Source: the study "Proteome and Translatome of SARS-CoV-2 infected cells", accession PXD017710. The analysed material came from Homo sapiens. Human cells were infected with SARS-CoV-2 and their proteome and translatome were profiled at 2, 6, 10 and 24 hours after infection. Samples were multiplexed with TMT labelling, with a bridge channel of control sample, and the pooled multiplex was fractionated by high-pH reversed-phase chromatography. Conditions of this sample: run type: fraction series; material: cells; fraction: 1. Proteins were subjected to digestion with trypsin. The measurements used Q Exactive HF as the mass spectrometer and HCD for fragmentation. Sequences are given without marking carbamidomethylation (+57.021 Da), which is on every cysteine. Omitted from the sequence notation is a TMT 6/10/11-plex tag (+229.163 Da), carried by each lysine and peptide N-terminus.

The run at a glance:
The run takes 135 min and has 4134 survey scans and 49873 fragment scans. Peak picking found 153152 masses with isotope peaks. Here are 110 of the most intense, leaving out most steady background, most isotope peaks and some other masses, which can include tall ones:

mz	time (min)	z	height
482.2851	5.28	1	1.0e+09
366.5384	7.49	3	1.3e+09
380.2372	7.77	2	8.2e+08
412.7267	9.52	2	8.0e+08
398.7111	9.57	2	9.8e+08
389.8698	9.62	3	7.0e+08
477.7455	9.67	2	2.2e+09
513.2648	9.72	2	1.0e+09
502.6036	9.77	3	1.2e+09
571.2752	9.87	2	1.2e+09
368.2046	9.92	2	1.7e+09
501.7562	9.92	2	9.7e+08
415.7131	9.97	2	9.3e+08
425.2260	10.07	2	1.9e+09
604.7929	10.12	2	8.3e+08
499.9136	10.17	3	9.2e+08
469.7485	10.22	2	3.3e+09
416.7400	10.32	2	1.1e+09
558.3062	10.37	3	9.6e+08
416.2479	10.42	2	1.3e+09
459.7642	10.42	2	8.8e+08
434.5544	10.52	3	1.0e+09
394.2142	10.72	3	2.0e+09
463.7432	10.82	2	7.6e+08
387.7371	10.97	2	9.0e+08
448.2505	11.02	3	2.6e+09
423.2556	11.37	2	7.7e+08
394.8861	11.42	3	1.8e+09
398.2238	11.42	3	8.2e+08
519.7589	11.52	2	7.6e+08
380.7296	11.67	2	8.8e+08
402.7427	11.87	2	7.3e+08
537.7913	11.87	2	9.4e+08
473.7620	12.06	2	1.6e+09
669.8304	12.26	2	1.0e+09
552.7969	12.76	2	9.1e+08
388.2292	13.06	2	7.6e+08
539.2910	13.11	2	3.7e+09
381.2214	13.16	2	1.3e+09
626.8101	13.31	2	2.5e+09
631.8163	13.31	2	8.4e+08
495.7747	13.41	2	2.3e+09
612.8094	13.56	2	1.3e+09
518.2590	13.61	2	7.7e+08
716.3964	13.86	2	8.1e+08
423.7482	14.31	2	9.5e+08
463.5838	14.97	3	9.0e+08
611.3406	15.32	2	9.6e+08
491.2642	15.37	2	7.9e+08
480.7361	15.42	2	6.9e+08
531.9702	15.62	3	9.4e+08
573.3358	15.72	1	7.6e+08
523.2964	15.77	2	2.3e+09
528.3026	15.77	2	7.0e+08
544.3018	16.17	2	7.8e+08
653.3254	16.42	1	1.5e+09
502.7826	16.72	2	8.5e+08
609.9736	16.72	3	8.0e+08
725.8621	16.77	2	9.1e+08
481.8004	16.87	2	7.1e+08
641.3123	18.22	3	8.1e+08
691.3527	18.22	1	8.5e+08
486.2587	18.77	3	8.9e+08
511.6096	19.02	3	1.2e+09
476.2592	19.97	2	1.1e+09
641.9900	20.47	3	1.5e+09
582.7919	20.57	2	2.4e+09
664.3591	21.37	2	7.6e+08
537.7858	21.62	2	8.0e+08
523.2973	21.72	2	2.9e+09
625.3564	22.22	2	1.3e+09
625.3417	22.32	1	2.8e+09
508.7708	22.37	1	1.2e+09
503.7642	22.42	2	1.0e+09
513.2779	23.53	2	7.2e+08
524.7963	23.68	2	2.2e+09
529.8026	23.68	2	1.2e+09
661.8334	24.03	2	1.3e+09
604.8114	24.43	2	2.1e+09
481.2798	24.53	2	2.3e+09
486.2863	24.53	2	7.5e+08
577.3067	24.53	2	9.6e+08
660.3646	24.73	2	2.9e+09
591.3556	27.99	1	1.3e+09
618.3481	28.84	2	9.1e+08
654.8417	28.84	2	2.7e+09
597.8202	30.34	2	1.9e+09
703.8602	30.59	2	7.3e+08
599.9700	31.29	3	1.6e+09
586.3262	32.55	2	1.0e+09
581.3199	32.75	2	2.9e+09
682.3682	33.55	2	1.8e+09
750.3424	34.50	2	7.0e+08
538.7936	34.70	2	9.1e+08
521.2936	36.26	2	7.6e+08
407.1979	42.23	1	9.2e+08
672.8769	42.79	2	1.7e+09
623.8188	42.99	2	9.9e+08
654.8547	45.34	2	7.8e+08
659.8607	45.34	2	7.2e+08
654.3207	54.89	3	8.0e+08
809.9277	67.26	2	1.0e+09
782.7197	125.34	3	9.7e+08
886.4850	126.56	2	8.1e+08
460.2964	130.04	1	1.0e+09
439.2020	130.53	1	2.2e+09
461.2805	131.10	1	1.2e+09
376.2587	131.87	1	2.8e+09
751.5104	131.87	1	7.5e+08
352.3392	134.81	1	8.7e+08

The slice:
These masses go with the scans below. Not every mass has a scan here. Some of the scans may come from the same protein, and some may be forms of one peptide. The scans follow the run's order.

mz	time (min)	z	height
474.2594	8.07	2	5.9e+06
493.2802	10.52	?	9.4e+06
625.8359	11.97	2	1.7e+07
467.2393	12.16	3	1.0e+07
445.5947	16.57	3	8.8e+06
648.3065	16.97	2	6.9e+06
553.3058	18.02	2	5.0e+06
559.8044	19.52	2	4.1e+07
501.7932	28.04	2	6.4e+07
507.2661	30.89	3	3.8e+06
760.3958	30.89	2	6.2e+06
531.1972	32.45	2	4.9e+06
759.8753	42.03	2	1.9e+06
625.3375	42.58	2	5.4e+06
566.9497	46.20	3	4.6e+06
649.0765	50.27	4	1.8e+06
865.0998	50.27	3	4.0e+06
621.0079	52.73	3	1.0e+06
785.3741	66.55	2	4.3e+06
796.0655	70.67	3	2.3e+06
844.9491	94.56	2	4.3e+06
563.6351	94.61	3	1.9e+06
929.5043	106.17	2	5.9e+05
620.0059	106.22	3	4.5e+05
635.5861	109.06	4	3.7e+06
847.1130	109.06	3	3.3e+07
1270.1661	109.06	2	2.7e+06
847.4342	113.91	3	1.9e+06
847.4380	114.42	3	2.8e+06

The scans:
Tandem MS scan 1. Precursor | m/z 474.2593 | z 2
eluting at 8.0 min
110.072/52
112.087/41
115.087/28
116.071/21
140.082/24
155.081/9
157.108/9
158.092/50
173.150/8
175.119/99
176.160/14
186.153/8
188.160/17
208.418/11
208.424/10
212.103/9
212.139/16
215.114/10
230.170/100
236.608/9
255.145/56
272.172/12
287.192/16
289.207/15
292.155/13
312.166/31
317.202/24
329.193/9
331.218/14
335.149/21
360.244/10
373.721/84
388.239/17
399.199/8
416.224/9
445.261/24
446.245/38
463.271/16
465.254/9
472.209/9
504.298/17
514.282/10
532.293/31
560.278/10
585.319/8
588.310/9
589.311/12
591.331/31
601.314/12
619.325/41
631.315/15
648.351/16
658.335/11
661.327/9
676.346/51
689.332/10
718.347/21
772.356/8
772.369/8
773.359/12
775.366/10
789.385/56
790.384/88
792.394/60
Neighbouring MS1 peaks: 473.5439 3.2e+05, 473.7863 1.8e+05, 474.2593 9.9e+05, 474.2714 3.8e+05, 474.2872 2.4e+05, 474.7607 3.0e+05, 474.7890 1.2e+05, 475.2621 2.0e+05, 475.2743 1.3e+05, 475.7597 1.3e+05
Fragment assignments:
- 175.119: y1 +R
- 272.172: y2 +P
- 329.193: y3 +G
- 416.224: y4 +S
- 560.278: y6 +GS
- 661.327: y7 +T
- 287.192: b1 +G
- 388.239: b2 +T
- 445.261: b3 +G
- 532.293: b4 +S
- 619.325: b5 +S
- 676.346: b6 +G
- 157.108: y1-H2O
- 158.092: y1-NH3
- 255.145: y2-NH3
- 312.166: y3-NH3
- 399.199: y4-NH3
- 514.282: b4-H2O
- 601.314: b5-H2O
- 658.335: b6-H2O
- 360.244: a2
- 504.298: a4
- 591.331: a5
- 648.351: a6
- 465.254: prec-H2O(2+)
- 112.087: Imm-R-NH3
- 230.170: cleaved tag
Likeliest peptide: GTGSSGPR
Reliability: very high
Competing matches: none
Source protein: Collagen alpha-1(XII) chain (COL12A1, Q99715)

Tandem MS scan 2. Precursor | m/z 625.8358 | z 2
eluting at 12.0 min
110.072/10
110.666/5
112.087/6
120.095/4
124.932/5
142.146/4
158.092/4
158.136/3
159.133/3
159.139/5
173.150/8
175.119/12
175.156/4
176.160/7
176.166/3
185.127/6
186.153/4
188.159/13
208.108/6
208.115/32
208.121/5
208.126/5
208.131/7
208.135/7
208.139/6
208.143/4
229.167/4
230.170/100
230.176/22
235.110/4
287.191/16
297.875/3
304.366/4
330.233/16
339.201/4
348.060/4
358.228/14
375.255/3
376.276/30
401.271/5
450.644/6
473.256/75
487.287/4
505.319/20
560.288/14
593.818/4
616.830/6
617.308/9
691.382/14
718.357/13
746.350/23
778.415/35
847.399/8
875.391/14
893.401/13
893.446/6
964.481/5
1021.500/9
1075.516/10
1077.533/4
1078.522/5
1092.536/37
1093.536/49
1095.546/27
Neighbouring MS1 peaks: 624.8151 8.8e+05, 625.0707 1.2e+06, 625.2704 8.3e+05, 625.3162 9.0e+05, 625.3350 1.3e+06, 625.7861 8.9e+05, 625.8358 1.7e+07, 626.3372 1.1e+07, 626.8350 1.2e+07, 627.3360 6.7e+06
Fragment assignments:
- 376.276: y1 +K
- 505.319: y2 +E
- 691.382: y4 +GE
- 778.415: y5 +S
- 893.446: y6 +D
- 964.481: y7 +A
- 287.191: b1 +G
- 358.228: b2 +A
- 473.256: b3 +D
- 560.288: b4 +S
- 617.308: b5 +G
- 746.350: b6 +E
- 875.391: b7 +E
- 330.233: a2
- 718.357: a6
- 847.399: a7
- 616.830: prec-H2O(2+)
- 230.170: cleaved tag
Likeliest peptide: GADSGEEK
Reliability: very high
Competing matches: none
Source protein: Protein PBDC1 (PBDC1, Q9BVG4)

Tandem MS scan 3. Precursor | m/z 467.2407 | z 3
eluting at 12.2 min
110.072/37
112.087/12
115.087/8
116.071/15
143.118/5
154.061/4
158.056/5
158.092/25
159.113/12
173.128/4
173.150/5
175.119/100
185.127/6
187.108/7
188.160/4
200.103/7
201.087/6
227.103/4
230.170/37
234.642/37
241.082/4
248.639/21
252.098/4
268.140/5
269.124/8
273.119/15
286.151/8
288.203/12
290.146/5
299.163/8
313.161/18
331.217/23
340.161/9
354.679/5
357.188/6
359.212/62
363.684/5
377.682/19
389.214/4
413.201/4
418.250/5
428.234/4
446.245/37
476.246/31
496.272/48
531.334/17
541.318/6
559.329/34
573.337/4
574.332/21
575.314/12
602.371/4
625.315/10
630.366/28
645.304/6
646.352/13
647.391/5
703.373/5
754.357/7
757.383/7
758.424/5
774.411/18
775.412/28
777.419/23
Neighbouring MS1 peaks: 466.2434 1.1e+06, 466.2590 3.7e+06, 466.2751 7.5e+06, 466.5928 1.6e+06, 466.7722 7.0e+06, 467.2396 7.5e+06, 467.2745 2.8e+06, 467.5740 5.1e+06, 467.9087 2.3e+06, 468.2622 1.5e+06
Fragment assignments:
- 175.119: y1 +R
- 290.146: y2 +D
- 389.214: y3 +V
- 476.246: y4 +S
- 575.314: y5 +V
- 646.352: y6 +A
- 359.212: b1 +E
- 496.272: b2 +H
- 248.639: b2(2+)
- 625.315: b3 +E
- 313.161: b3(2+)
- 754.357: b4 +E
- 377.682: b4(2+)
- 413.201: b5(2+) +A
- 158.092: y1-NH3
- 273.119: y2-NH3
- 757.383: y7-H2O
- 331.217: a1
- 159.113: VS-CO internal
- 187.108: VS internal
- 201.087: EA internal
- 110.072: Imm-H
- 112.087: Imm-R-NH3
- 230.170: cleaved tag
Likeliest peptide: EHEEAVSVDR
Reliability: very high
Competing matches: none
Source protein: S-methyl-5'-thioadenosine phosphorylase (MTAP, Q13126)

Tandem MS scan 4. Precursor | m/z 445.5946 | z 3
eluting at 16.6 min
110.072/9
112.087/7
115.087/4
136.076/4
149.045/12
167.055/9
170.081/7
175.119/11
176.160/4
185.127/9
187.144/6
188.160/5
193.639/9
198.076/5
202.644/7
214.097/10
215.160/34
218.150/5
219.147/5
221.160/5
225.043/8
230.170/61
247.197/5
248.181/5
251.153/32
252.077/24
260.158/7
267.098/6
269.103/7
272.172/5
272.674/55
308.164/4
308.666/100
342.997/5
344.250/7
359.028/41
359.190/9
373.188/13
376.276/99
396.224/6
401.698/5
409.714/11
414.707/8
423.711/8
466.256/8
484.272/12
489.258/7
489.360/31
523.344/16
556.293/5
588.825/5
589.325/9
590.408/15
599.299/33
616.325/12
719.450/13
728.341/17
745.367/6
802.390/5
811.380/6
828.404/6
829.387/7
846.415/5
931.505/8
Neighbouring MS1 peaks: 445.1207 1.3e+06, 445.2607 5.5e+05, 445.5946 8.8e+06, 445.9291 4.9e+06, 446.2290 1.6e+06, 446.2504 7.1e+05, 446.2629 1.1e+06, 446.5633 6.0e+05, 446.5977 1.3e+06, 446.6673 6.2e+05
Fragment assignments:
- 376.276: y1 +K
- 489.360: y2 +I
- 590.408: y3 +T
- 719.450: y4 +E
- 193.639: b1(2+) +R
- 251.153: b2(2+) +D
- 616.325: b3 +D
- 308.666: b3(2+)
- 745.367: b4 +E
- 373.188: b4(2+)
- 846.415: b5 +T
- 423.711: b5(2+)
- 484.272: b2-NH3
- 599.299: b3-NH3
- 728.341: b4-NH3
- 828.404: b5-H2O
- 829.387: b5-NH3
- 414.707: b5-H2O(2+)
- 112.087: Imm-R-NH3
- 230.170: cleaved tag
Likeliest peptide: RDDETIK
Reliability: very high
Competing matches: none
Source protein: Lipid droplet-associated hydrolase (LDAH, Q9H6V9)

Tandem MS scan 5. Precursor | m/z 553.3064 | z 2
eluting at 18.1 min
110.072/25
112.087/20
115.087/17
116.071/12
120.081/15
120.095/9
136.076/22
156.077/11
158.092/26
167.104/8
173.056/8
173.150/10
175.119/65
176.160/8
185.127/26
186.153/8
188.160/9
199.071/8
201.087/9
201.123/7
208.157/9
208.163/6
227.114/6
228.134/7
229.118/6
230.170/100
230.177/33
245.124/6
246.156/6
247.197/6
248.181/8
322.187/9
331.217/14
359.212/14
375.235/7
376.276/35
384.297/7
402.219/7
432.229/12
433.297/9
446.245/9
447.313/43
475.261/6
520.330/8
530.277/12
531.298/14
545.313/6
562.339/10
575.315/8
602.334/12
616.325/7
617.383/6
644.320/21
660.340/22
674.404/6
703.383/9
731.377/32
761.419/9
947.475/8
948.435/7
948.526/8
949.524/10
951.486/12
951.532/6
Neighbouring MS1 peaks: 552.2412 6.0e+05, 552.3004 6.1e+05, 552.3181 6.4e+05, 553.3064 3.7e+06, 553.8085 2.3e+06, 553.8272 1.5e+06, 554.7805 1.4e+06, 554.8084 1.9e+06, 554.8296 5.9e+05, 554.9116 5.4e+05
Fragment assignments:
- 175.119: y1 +R
- 375.235: y3 +LS
- 575.315: y5 +AE
- 331.217: b1 +T
- 531.298: b3 +AE
- 602.334: b4 +A
- 731.377: b5 +E
- 158.092: y1-NH3
- 245.124: y2-NH3
- 703.383: a5
- 112.087: Imm-R-NH3
- 230.170: cleaved tag
Likeliest peptide: TAEAELSR
Reliability: very high
Competing matches: none
Source protein: Golgin subfamily A member 3 (GOLGA3, Q08378)

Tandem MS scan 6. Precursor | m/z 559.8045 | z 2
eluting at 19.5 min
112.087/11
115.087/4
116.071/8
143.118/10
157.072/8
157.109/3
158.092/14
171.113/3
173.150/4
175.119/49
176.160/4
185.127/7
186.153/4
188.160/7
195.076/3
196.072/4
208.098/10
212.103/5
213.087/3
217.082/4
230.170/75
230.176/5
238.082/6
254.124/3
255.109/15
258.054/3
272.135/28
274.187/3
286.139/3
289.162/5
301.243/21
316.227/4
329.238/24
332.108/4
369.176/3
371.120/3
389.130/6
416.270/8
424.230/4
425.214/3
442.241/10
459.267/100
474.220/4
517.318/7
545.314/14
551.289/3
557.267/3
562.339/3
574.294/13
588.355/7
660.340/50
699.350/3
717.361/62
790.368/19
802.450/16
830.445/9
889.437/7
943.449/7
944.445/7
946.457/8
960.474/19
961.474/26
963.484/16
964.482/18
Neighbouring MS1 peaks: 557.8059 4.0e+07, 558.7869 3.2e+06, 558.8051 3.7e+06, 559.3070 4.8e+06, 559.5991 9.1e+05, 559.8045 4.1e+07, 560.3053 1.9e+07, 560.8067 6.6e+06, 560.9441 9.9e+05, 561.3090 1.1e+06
Fragment assignments:
- 175.119: y1 +R
- 289.162: y2 +N
- 459.267: y4 +GI
- 574.294: y5 +D
- 790.368: y7 +SE
- 329.238: b1 +V
- 416.270: b2 +S
- 545.314: b3 +E
- 660.340: b4 +D
- 717.361: b5 +G
- 830.445: b6 +I
- 157.109: y1-H2O
- 158.092: y1-NH3
- 272.135: y2-NH3
- 442.241: y4-NH3
- 557.267: y5-NH3
- 699.350: b5-H2O
- 301.243: a1
- 517.318: a3
- 802.450: a6
- 551.289: prec-NH3(2+)
- 143.118: GI-CO internal
- 171.113: GI internal
- 217.082: SE internal
- 286.139: DGI internal
- 332.108: SED internal
- 389.130: SEDG internal
- 112.087: Imm-R-NH3
- 230.170: cleaved tag
Likeliest peptide: VSEDGINR
Reliability: very high
Competing matches: none
Source protein: Alpha- and gamma-adaptin-binding protein p34 (AAGAB, Q6PD74)

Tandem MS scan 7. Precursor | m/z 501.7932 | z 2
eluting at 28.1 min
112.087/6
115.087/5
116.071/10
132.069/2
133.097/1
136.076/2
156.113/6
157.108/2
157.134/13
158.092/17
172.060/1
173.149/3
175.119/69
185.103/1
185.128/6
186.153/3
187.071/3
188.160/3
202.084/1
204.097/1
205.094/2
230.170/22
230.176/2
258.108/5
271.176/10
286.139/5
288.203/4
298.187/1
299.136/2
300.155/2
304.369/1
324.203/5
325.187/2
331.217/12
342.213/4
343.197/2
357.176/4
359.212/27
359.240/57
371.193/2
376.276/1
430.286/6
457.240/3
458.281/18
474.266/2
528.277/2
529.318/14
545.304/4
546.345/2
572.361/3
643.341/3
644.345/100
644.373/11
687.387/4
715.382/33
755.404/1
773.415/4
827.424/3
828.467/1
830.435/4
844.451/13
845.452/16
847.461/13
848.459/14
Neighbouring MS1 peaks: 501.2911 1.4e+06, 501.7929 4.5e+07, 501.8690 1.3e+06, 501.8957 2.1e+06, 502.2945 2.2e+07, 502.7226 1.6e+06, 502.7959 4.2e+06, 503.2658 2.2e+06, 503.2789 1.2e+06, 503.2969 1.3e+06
Fragment assignments:
- 175.119: y1 +R
- 288.203: y2 +I
- 359.240: y3 +A
- 474.266: y4 +D
- 545.304: y5 +A
- 644.373: y6 +V
- 359.212: b1 +E
- 458.281: b2 +V
- 529.318: b3 +A
- 644.345: b4 +D
- 715.382: b5 +A
- 828.467: b6 +I
- 157.108: y1-H2O
- 158.092: y1-NH3
- 271.176: y2-NH3
- 342.213: y3-NH3
- 457.240: y4-NH3
- 528.277: y5-NH3
- 331.217: a1
- 430.286: a2
- 687.387: a5
- 157.134: AI-CO internal
- 185.128: AI internal
- 187.071: AD internal
- 258.108: ADA internal
- 286.139: VAD internal
- 300.155: DAI internal
- 357.176: VADA internal
- 371.193: ADAI internal
- 112.087: Imm-R-NH3
- 230.170: cleaved tag
Likeliest peptide: EVADAIR
Reliability: very high
Competing matches: none
Source protein: 45 kDa calcium-binding protein (SDF4, Q9BRK5)

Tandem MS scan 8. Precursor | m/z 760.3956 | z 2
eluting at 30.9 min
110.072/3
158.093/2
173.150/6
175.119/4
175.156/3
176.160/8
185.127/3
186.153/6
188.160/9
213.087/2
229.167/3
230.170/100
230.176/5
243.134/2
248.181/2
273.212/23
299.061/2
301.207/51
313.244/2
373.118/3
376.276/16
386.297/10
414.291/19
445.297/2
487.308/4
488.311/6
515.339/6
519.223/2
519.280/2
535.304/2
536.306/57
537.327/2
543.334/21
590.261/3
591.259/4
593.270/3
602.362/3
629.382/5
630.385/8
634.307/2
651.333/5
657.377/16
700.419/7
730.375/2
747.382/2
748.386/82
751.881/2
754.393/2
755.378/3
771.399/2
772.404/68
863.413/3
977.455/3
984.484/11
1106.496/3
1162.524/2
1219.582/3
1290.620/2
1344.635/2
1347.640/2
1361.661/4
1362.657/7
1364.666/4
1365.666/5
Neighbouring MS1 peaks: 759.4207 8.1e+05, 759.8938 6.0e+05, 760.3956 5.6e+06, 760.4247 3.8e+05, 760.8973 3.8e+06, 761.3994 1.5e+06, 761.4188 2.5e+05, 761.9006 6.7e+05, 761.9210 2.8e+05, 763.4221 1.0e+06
Fragment assignments:
- 376.276: y1 +K
- 536.306: y2 +C
- 651.333: y3 +D
- 748.386: y4 +P
- 863.413: y5 +D
- 977.455: y6 +N
- 1106.496: y7 +E
- 1219.582: y8 +L
- 301.207: b1 +A
- 414.291: b2 +L
- 543.334: b3 +E
- 657.377: b4 +N
- 772.404: b5 +D
- 984.484: b7 +PD
- 519.280: y2-NH3
- 634.307: y3-NH3
- 730.375: y4-H2O
- 754.393: b5-H2O
- 755.378: b5-NH3
- 273.212: a1
- 386.297: a2
- 515.339: a3
- 629.382: a4
- 751.881: prec-NH3(2+)
- 213.087: DP internal
- 243.134: LE internal
- 373.118: PDC internal
- 230.170: cleaved tag
Likeliest peptide: ALENDPDCK
Reliability: very high
Competing matches: none
Source protein: Plastin-1 (PLS1, Q14651)

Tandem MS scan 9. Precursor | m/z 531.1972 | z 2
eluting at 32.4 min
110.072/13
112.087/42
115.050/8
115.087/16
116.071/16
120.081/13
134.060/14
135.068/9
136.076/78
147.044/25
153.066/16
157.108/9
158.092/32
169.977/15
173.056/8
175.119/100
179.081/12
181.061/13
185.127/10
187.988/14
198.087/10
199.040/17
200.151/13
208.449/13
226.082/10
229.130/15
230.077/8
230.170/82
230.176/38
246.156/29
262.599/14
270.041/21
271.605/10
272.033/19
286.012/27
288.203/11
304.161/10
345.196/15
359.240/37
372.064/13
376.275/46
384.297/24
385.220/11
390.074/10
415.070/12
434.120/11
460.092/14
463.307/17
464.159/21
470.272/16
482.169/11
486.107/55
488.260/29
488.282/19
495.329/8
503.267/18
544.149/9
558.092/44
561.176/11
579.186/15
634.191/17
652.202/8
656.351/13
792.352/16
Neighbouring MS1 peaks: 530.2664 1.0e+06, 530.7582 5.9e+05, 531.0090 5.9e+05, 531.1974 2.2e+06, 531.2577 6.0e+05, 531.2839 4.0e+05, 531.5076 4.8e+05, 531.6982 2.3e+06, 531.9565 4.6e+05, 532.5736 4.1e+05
Fragment assignments: none made
Likeliest peptide: unassigned

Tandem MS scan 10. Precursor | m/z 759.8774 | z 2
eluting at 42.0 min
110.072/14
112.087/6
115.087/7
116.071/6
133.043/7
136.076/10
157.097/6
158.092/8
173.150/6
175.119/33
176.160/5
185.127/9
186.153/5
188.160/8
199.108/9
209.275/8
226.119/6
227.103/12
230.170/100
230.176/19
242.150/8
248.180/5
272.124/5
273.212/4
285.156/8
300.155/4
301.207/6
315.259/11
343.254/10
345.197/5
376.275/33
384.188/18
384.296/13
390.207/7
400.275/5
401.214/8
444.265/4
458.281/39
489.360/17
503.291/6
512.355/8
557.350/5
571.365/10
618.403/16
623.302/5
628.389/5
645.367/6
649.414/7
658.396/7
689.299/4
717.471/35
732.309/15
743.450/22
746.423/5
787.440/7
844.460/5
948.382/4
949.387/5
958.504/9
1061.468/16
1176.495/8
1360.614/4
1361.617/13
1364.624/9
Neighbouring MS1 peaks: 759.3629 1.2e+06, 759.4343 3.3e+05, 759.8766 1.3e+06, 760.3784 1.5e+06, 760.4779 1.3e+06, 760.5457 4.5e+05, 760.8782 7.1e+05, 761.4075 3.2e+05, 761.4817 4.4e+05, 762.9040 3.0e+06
Fragment assignments:
- 175.119: y1 +R
- 401.214: y3 +PE
- 732.309: y6 +GNC
- 948.382: y8 +SE
- 1061.468: y9 +I
- 1176.495: y10 +N(deam)
- 343.254: b1 +I
- 458.281: b2 +N(deam)
- 571.365: b3 +I
- 658.396: b4 +S
- 787.440: b5 +E
- 844.460: b6 +G
- 958.504: b7 +N
- 158.092: y1-NH3
- 384.188: y3-NH3
- 315.259: a1
- 112.087: Imm-R-NH3
- 133.043: Imm-C(cam)
- 230.170: cleaved tag
- 949.387: y8 13C
Likeliest peptide: IN(deam)ISEGNCPER
Reliability: very high
Competing matches: none
Source protein: Poly(rC)-binding protein 2 (PCBP2, Q15366) (or a close relative)

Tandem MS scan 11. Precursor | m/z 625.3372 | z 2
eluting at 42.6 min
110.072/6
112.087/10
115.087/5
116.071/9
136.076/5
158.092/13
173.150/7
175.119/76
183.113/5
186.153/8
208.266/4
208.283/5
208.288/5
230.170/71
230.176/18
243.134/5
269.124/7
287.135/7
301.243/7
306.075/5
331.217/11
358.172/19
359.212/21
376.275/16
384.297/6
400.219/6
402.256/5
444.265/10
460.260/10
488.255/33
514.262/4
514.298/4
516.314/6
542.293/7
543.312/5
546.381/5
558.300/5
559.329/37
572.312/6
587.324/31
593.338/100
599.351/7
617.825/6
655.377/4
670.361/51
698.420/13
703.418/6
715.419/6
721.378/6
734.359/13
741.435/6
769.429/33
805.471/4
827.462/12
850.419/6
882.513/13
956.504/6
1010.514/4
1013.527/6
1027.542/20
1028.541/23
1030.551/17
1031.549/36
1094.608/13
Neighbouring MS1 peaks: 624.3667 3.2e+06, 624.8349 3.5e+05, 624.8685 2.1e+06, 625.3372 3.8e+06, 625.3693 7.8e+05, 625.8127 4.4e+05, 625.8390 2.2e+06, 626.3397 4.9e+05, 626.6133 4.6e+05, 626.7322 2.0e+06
Fragment assignments:
- 175.119: y1 +R
- 516.314: y4 +VLE
- 359.212: b1 +E
- 488.255: b2 +E
- 587.324: b3 +V
- 734.359: b4 +M(ox)
- 158.092: y1-NH3
- 287.135: y2-NH3
- 400.219: y3-NH3
- 599.351: y5-CH4SO
- 698.420: y6-CH4SO
- 827.462: y7-CH4SO
- 670.361: b4-CH4SO
- 769.429: b5-CH4SO
- 882.513: b6-CH4SO
- 331.217: a1
- 460.260: a2
- 559.329: a3
- 593.338: prec-CH4SO(2+)
- 112.087: Imm-R-NH3
- 230.170: cleaved tag
Likeliest peptide: EEVM(ox)VLER
Reliability: very high
Competing matches: none
Source protein: Cyclin-K (CCNK, O75909)

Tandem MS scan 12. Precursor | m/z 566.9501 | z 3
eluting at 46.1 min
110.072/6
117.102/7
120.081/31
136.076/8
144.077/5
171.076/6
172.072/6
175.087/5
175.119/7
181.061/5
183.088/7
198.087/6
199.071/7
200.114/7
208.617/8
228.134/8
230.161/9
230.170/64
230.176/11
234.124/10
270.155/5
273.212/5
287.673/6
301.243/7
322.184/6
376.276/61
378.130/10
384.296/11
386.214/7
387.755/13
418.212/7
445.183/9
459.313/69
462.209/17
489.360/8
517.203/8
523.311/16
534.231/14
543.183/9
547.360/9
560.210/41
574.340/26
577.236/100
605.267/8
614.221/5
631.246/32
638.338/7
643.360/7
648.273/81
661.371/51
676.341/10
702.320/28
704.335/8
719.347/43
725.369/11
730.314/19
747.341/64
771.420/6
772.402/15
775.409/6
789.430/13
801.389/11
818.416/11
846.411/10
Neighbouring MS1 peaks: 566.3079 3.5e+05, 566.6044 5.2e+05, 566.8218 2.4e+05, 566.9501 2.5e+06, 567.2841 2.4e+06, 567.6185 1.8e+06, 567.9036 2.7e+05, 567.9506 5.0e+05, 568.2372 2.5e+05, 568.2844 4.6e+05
Fragment assignments: none made
Likeliest peptide: unassigned

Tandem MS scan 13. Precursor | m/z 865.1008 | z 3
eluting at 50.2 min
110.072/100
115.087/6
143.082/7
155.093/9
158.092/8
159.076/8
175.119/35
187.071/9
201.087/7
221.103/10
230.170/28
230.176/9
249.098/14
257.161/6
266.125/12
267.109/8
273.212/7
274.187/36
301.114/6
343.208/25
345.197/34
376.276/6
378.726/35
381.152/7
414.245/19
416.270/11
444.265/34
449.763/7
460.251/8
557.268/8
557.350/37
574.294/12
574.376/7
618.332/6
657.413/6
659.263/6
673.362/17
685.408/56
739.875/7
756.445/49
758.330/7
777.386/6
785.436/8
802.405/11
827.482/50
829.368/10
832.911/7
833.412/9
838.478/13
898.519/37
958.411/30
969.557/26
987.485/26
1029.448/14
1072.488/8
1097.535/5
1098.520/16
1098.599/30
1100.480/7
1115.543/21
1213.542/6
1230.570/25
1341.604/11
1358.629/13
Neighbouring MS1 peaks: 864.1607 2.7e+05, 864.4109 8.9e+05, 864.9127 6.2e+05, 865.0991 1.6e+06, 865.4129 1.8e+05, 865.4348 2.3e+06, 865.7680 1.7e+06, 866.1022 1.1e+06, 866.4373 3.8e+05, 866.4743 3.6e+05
Fragment assignments:
- 175.119: y1 +R
- 274.187: y2 +V
- 460.251: y4 +GE
- 574.294: y5 +N
- 673.362: y6 +V
- 802.405: y7 +E
- 987.485: y9 +GQ
- 1115.543: y10 +Q
- 1230.570: y11 +D
- 1358.629: y12 +Q
- 345.197: b1 +D
- 444.265: b2 +V
- 557.350: b3 +L
- 685.408: b4 +Q
- 756.445: b5 +A
- 827.482: b6 +A
- 898.519: b7 +A
- 969.557: b8 +A
- 1098.599: b9 +E
- 618.332: b10(2+) +H
- 739.875: b12(2+) +QD
- 158.092: y1-NH3
- 257.161: y2-NH3
- 557.268: y5-NH3
- 1097.535: y10-H2O
- 1098.520: y10-NH3
- 1213.542: y11-NH3
- 1341.604: y12-NH3
- 416.270: a2
- 657.413: a4
- 115.087: AA-CO internal
- 143.082: AA internal
- 159.076: GE-CO internal
- 187.071: GE internal
- 201.087: AE internal
- 249.098: EH-H2O internal
- 266.125: HQ internal
- 267.109: EH internal
- 301.114: DQG internal
- 381.152: HQD internal
- 110.072: Imm-H
- 230.170: cleaved tag
Likeliest peptide: DVLQAAAAEHQDQGQEVNGEVR
Reliability: very high
Competing matches: none
Source protein: Golgin subfamily A member 3 (GOLGA3, Q08378)

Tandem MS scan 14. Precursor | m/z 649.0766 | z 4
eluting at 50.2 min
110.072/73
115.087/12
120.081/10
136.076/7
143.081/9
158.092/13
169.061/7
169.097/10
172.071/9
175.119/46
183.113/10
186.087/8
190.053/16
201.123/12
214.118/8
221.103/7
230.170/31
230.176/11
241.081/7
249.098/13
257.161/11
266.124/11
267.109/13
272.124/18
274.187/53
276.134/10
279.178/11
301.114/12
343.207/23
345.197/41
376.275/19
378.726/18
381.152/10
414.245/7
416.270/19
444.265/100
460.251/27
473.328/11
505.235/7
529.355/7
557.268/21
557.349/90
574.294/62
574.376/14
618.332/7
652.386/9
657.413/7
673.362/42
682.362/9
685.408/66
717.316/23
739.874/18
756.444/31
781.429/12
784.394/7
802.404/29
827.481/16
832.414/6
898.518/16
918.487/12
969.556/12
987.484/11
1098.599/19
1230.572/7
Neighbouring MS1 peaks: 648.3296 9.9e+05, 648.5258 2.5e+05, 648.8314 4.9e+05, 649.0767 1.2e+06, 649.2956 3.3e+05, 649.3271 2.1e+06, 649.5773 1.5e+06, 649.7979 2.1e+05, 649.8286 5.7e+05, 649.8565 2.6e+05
Same neutral mass as scan 13, at another charge and at about the same time. Shared peaks include scan 13's y1, y2, y4, y5, y6, y7, y9 and y11.
Fragment assignments:
- 175.119: y1 +R
- 274.187: y2 +V
- 460.251: y4 +GE
- 574.294: y5 +N
- 673.362: y6 +V
- 802.404: y7 +E
- 987.484: y9 +GQ
- 1230.572: y11 +DQ
- 345.197: b1 +D
- 444.265: b2 +V
- 557.349: b3 +L
- 685.408: b4 +Q
- 756.444: b5 +A
- 827.481: b6 +A
- 898.518: b7 +A
- 969.556: b8 +A
- 1098.599: b9 +E
- 618.332: b10(2+) +H
- 682.362: b11(2+) +Q
- 739.874: b12(2+) +D
- 832.414: b14(2+) +QG
- 158.092: y1-NH3
- 257.161: y2-NH3
- 557.268: y5-NH3
- 784.394: y7-H2O
- 416.270: a2
- 529.355: a3
- 657.413: a4
- 115.087: AA-CO internal
- 143.081: AA internal
- 172.071: NG internal
- 186.087: QG internal
- 214.118: VN internal
- 249.098: EH-H2O internal
- 266.124: HQ internal
- 267.109: EH internal
- 272.124: AAE internal
- 301.114: DQG internal
- 381.152: HQD internal
- 110.072: Imm-H
- 230.170: cleaved tag
Likeliest peptide: DVLQAAAAEHQDQGQEVNGEVR
Reliability: very high
Competing matches: none
Source protein: Golgin subfamily A member 3 (GOLGA3, Q08378)

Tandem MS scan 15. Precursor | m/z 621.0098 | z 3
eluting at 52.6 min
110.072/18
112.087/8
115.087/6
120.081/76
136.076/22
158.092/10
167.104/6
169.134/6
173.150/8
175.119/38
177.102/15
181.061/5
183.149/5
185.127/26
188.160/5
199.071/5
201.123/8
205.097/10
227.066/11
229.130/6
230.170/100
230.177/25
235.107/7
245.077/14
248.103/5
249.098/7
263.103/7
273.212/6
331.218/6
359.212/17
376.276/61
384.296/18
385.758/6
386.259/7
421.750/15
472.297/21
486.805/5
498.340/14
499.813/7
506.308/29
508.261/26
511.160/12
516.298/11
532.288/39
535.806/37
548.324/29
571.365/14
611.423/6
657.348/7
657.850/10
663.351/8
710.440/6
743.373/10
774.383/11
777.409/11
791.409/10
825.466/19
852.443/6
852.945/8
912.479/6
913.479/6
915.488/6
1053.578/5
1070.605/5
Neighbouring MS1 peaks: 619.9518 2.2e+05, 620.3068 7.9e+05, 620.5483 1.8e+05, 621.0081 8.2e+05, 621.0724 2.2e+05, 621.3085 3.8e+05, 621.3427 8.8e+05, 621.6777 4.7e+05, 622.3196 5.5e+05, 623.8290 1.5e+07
Fragment assignments:
- 376.276: y1 +K
- 548.324: y3 +GD
- 663.351: y4 +D
- 791.409: y5 +Q
- 359.212: b1 +E
- 472.297: b2 +I
- 571.365: b3 +V
- 421.750: b5(2+) +RD
- 1070.605: b7 +LD
- 535.806: b7(2+)
- 657.348: b9(2+) +QD
- 743.373: b11(2+) +GD
- 774.383: y5-NH3
- 710.440: b4-NH3
- 825.466: b5-NH3
- 1053.578: b7-NH3
- 331.218: a1
- 112.087: Imm-R-NH3
- 230.170: cleaved tag
- 657.850: b9(2+) 13C
Likeliest peptide: EIVRDLDQDGDK
Reliability: very high
Competing matches: none
Source protein: 45 kDa calcium-binding protein (SDF4, Q9BRK5)

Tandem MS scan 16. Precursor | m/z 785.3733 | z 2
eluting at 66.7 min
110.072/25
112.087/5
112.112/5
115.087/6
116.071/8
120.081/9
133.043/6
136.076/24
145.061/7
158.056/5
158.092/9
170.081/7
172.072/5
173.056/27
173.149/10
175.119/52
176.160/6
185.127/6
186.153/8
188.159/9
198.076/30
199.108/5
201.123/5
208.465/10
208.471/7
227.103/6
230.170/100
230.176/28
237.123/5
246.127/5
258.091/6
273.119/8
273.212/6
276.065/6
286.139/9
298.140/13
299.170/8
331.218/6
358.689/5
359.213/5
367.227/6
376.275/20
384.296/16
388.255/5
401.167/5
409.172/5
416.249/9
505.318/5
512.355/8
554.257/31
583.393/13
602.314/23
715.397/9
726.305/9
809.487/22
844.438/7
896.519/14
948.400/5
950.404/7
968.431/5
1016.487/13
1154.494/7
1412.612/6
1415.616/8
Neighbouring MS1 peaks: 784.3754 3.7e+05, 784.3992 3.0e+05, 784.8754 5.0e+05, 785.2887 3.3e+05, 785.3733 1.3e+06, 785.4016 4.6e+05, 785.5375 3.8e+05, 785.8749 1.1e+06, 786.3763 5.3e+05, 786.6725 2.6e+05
Fragment assignments:
- 175.119: y1 +R
- 554.257: y4 +TYD
- 726.305: y6 +GD
- 968.431: y8 +LE
- 1154.494: y10 +GE
- 416.249: b1 +W
- 602.314: b3 +GE
- 715.397: b4 +L
- 844.438: b5 +E
- 1016.487: b7 +GD
- 158.092: y1-NH3
- 273.119: y2-NH3
- 388.255: a1
- 112.087: Imm-R-NH3
- 136.076: Imm-Y
- 230.170: cleaved tag
Likeliest peptide: WGELEGDTYDR
Reliability: very high
Competing matches: none
Source protein: 5-cytosine rRNA methyltransferase NSUN4 (NSUN4, Q96CB9)

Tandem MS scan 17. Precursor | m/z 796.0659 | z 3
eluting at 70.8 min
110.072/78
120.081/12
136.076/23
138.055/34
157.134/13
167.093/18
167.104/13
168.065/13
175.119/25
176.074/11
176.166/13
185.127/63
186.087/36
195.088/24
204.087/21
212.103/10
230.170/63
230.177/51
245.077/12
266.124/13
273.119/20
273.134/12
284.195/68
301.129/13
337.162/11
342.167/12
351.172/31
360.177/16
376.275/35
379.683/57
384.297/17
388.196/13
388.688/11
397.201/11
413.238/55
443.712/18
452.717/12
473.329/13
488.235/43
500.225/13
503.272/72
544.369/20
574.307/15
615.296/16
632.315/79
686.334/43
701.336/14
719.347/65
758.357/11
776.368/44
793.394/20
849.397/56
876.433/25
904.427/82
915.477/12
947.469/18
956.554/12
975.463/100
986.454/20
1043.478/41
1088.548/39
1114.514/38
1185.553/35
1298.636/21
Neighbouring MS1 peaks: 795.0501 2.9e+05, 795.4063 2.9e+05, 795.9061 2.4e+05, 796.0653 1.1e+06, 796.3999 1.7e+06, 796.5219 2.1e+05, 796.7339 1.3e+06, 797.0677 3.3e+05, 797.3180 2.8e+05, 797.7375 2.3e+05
Fragment assignments: none made
Likeliest peptide: not identified

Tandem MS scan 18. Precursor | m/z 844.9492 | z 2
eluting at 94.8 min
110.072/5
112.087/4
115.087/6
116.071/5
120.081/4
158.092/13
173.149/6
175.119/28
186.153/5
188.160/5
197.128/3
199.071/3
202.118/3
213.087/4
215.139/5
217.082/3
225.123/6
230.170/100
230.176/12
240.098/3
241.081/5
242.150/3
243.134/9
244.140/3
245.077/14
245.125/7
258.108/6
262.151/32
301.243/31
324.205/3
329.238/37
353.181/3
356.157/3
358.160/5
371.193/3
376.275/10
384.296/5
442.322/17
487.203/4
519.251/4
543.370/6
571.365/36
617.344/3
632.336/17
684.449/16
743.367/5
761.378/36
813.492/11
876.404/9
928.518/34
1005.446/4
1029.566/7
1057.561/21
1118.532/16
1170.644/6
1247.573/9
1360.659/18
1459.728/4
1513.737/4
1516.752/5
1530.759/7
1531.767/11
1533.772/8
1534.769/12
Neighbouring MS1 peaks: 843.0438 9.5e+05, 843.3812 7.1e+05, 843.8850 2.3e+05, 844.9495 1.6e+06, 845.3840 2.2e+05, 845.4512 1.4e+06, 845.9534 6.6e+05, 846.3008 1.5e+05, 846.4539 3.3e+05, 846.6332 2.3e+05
Fragment assignments:
- 175.119: y1 +R
- 262.151: y2 +S
- 519.251: y4 +QE
- 632.336: y5 +L
- 761.378: y6 +E
- 876.404: y7 +D
- 1005.446: y8 +E
- 1118.532: y9 +L
- 1247.573: y10 +E
- 1360.659: y11 +L
- 329.238: b1 +V
- 442.322: b2 +L
- 571.365: b3 +E
- 684.449: b4 +L
- 813.492: b5 +E
- 928.518: b6 +D
- 1057.561: b7 +E
- 1170.644: b8 +L
- 158.092: y1-NH3
- 244.140: y2-H2O
- 245.125: y2-NH3
- 743.367: y6-H2O
- 301.243: a1
- 543.370: a3
- 1029.566: a7
- 199.071: ES-H2O internal
- 215.139: LE-CO internal
- 217.082: ES internal
- 225.123: LE-H2O internal
- 240.098: QE-H2O internal
- 242.150: LQ internal
- 243.134: LE internal
- 245.077: ED internal
- 258.108: QE internal
- 353.181: ELQ-H2O internal
- 358.160: LED internal
- 371.193: ELQ internal
- 487.203: ELED internal
- 112.087: Imm-R-NH3
- 230.170: cleaved tag
Likeliest peptide: VLELEDELQESR
Reliability: very high
Competing matches: none
Source protein: Golgin subfamily A member 3 (GOLGA3, Q08378)

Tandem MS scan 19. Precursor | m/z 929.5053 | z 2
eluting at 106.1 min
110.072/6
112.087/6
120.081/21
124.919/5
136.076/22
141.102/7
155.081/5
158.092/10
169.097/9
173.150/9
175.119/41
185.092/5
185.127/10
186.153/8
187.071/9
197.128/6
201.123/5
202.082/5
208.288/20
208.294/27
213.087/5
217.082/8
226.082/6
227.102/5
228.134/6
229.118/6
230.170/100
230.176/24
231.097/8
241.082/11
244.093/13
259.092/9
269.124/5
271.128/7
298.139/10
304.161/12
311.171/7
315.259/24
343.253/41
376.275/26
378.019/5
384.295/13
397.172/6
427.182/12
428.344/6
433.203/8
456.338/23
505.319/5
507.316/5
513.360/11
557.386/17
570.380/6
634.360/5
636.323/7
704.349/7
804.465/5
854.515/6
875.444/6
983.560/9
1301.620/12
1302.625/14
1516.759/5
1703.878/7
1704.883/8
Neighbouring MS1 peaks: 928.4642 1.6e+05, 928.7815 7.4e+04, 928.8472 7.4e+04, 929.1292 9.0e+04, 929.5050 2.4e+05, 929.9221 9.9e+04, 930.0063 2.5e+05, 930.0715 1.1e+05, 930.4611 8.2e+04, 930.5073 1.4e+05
Fragment assignments:
- 175.119: y1 +R
- 304.161: y2 +E
- 433.203: y3 +E
- 875.444: y7
- 1301.620: y11
- 343.253: b1 +L
- 456.338: b2 +L
- 557.386: b3 +T
- 854.515: b6 +PAE
- 983.560: b7 +E
- 158.092: y1-NH3
- 315.259: a1
- 428.344: a2
- 298.139: PAE internal
- 427.182: PAEE internal
- 112.087: Imm-R-NH3
- 230.170: cleaved tag
- 1302.625: y11 13C
Likeliest peptide: LLTPAEEVLTEEER
Reliability: very high
Competing matches: none
Source protein: Transport and Golgi organization protein 6 homolog (TANGO6, Q9C0B7)

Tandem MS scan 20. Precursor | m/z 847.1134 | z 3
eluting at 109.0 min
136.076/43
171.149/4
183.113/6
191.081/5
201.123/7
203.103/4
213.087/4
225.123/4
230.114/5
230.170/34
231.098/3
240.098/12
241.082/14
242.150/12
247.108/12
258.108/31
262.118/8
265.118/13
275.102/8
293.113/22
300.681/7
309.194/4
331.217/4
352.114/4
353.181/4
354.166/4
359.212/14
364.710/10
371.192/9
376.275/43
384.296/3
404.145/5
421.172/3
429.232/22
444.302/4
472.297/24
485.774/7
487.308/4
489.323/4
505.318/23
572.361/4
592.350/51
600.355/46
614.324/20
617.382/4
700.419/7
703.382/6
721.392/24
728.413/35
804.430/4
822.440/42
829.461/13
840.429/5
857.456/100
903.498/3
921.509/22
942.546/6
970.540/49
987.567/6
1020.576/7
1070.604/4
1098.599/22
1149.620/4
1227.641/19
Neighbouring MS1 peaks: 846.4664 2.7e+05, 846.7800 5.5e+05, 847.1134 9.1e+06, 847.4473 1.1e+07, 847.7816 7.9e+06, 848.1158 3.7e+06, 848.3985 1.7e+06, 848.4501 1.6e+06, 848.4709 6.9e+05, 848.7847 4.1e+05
Fragment assignments:
- 376.275: y1 +K
- 505.318: y2 +E
- 592.350: y3 +S
- 721.392: y4 +E
- 822.440: y5 +T
- 921.509: y6 +V
- 1020.576: y7 +V
- 1149.620: y8 +E
- 359.212: b1 +E
- 472.297: b2 +L
- 600.355: b3 +Q
- 728.413: b4 +Q
- 857.456: b5 +E
- 970.540: b6 +L
- 1098.599: b7 +Q
- 1227.641: b8 +E
- 487.308: y2-H2O
- 703.382: y4-H2O
- 804.430: y5-H2O
- 903.498: y6-H2O
- 840.429: b5-NH3
- 331.217: a1
- 444.302: a2
- 572.361: a3
- 700.419: a4
- 829.461: a5
- 942.546: a6
- 1070.604: a7
- 183.113: VT-H2O internal
- 201.123: VT internal
- 203.103: TE-CO internal
- 213.087: TE-H2O internal
- 230.114: QE-CO internal
- 231.098: TE internal
- 240.098: QE-H2O internal
- 242.150: LQ internal
- 258.108: QE internal
- 265.118: EY-CO internal
- 275.102: EY-H2O internal
- 293.113: EY internal
- 353.181: QEL-H2O internal
- 371.192: QEL internal
- 421.172: QEY internal
- 429.232: EVVT internal
- 136.076: Imm-Y
- 230.170: cleaved tag
Likeliest peptide: ELQQELQEYEVVTESEK
Reliability: very high
Competing matches: none
Source protein: Synapse-associated protein 1 (SYAP1, Q96A49)

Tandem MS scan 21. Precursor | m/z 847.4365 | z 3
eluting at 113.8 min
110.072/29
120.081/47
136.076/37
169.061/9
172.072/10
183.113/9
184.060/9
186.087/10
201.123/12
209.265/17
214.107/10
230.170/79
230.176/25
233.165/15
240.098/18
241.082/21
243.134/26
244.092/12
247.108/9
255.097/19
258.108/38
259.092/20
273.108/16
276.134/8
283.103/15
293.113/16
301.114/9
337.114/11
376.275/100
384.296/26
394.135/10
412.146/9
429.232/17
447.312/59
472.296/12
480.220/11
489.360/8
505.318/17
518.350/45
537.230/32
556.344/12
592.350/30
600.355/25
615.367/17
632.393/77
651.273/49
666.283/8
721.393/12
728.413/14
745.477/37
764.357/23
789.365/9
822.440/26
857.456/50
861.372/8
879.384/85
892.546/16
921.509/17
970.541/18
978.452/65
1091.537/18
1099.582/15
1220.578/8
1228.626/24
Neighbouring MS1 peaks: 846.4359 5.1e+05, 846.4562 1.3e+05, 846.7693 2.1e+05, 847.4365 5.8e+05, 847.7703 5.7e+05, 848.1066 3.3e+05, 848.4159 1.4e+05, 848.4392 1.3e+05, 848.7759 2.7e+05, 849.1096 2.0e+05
Relative to scan 20, this peptide measures about 0.97 Da heavier. The peaks in common include scan 20's b5, b6, y1, y2, y3, y4, y5 and y6. Shifted by that mass: that scan's b7 to 1099.582, b8 to 1228.626.
Fragment assignments:
- 376.275: y1 +K
- 505.318: y2 +E
- 592.350: y3 +S
- 721.393: y4 +E
- 822.440: y5 +T
- 921.509: y6 +V
- 472.296: b2 +EL
- 600.355: b3 +Q
- 728.413: b4 +Q
- 857.456: b5 +E
- 970.541: b6 +L
- 1099.582: b7 +Q(deam)
- 1228.626: b8 +E
- 429.232: EVVT internal
- 136.076: Imm-Y
- 230.170: cleaved tag
Likeliest peptide: ELQQELQ(deam)EYEVVTESEK
Reliability: very high
Competing matches: none
Source protein: Synapse-associated protein 1 (SYAP1, Q96A49)

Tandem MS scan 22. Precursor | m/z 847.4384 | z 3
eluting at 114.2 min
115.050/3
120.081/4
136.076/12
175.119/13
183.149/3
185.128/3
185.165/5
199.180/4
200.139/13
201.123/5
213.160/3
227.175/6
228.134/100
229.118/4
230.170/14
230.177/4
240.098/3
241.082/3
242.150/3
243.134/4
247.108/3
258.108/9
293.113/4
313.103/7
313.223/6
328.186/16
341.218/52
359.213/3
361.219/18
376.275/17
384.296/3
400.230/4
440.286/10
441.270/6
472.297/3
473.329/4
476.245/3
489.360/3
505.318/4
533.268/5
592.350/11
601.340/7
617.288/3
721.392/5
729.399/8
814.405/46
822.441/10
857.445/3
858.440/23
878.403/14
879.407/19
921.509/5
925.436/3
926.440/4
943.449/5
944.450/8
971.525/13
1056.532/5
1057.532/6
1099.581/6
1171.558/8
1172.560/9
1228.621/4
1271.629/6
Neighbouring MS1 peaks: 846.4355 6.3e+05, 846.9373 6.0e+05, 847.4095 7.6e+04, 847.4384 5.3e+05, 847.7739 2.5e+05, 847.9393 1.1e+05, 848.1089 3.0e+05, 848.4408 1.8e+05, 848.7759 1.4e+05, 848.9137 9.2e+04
The same precursor as scan 21 and at about the same time. A modification may sit on another residue here, which would move the fragments between the two sites. The peaks in common include scan 21's b7, b8, y1, y2, y3, y4, y5 and y6.
Fragment assignments:
- 376.275: y1 +K
- 505.318: y2 +E
- 592.350: y3 +S
- 721.392: y4 +E
- 822.441: y5 +T
- 921.509: y6 +V
- 359.213: b1 +E
- 472.297: b2 +L
- 601.340: b3 +Q(deam)
- 729.399: b4 +Q
- 858.440: b5 +E
- 971.525: b6 +L
- 1099.581: b7 +Q
- 1228.621: b8 +E
- 328.186: EVV internal
- 136.076: Imm-Y
- 230.170: cleaved tag
Likeliest peptide: ELQ(deam)QELQEYEVVTESEK
Reliability: high
Competing matches: none
Source protein: Synapse-associated protein 1 (SYAP1, Q96A49)

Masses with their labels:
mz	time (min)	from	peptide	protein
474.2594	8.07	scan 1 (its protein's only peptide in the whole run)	GTGSSGPR	COL12A1 (rests on one peptide)
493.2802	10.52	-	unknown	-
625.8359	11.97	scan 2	GADSGEEK	PBDC1
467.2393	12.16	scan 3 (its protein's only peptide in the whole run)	EHEEAVSVDR	MTAP (rests on one peptide)
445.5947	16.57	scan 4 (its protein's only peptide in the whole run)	RDDETIK	LDAH (rests on one peptide)
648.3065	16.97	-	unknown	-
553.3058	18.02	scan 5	TAEAELSR	GOLGA3
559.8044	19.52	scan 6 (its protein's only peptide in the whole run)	VSEDGINR	AAGAB (rests on one peptide)
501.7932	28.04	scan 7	EVADAIR	SDF4
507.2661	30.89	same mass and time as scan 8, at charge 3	ALENDPDCK	PLS1
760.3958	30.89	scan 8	ALENDPDCK	PLS1
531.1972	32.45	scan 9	unknown	-
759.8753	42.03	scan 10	IN(deam)ISEGNCPER	PCBP2 (or a close relative)
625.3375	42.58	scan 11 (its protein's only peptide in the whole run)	EEVM(ox)VLER	CCNK (rests on one peptide)
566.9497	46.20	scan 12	unknown	-
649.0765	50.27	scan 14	DVLQAAAAEHQDQGQEVNGEVR	GOLGA3
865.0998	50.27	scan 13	DVLQAAAAEHQDQGQEVNGEVR	GOLGA3
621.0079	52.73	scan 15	EIVRDLDQDGDK	SDF4
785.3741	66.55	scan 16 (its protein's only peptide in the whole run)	WGELEGDTYDR	NSUN4 (rests on one peptide)
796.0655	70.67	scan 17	unknown	-
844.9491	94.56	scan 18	VLELEDELQESR	GOLGA3
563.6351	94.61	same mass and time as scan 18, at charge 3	VLELEDELQESR	GOLGA3
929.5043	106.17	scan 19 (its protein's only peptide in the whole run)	LLTPAEEVLTEEER	TANGO6 (rests on one peptide)
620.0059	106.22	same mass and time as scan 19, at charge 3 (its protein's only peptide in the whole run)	LLTPAEEVLTEEER	TANGO6 (rests on one peptide)
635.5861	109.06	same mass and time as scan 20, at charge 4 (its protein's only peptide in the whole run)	ELQQELQEYEVVTESEK	SYAP1 (rests on one peptide)
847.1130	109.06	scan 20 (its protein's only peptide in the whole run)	ELQQELQEYEVVTESEK	SYAP1 (rests on one peptide)
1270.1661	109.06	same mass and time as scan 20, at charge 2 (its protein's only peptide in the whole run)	ELQQELQEYEVVTESEK	SYAP1 (rests on one peptide)
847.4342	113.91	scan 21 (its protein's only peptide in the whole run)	ELQQELQ(deam)EYEVVTESEK	SYAP1 (rests on one peptide)
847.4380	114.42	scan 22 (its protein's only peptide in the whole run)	ELQ(deam)QELQEYEVVTESEK	SYAP1 (rests on one peptide)

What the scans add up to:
- Scans 5, 13, 14 and 18: 3 peptides of Golgin subfamily A member 3 (GOLGA3, Q08378). These scans cover residues 363-384, 896-903 and 1083-1094 of its 1498 residues.
- Scans 7 and 15: 2 peptides of 45 kDa calcium-binding protein (SDF4, Q9BRK5). These scans cover residues 176-182 and 240-251 of its 362 residues.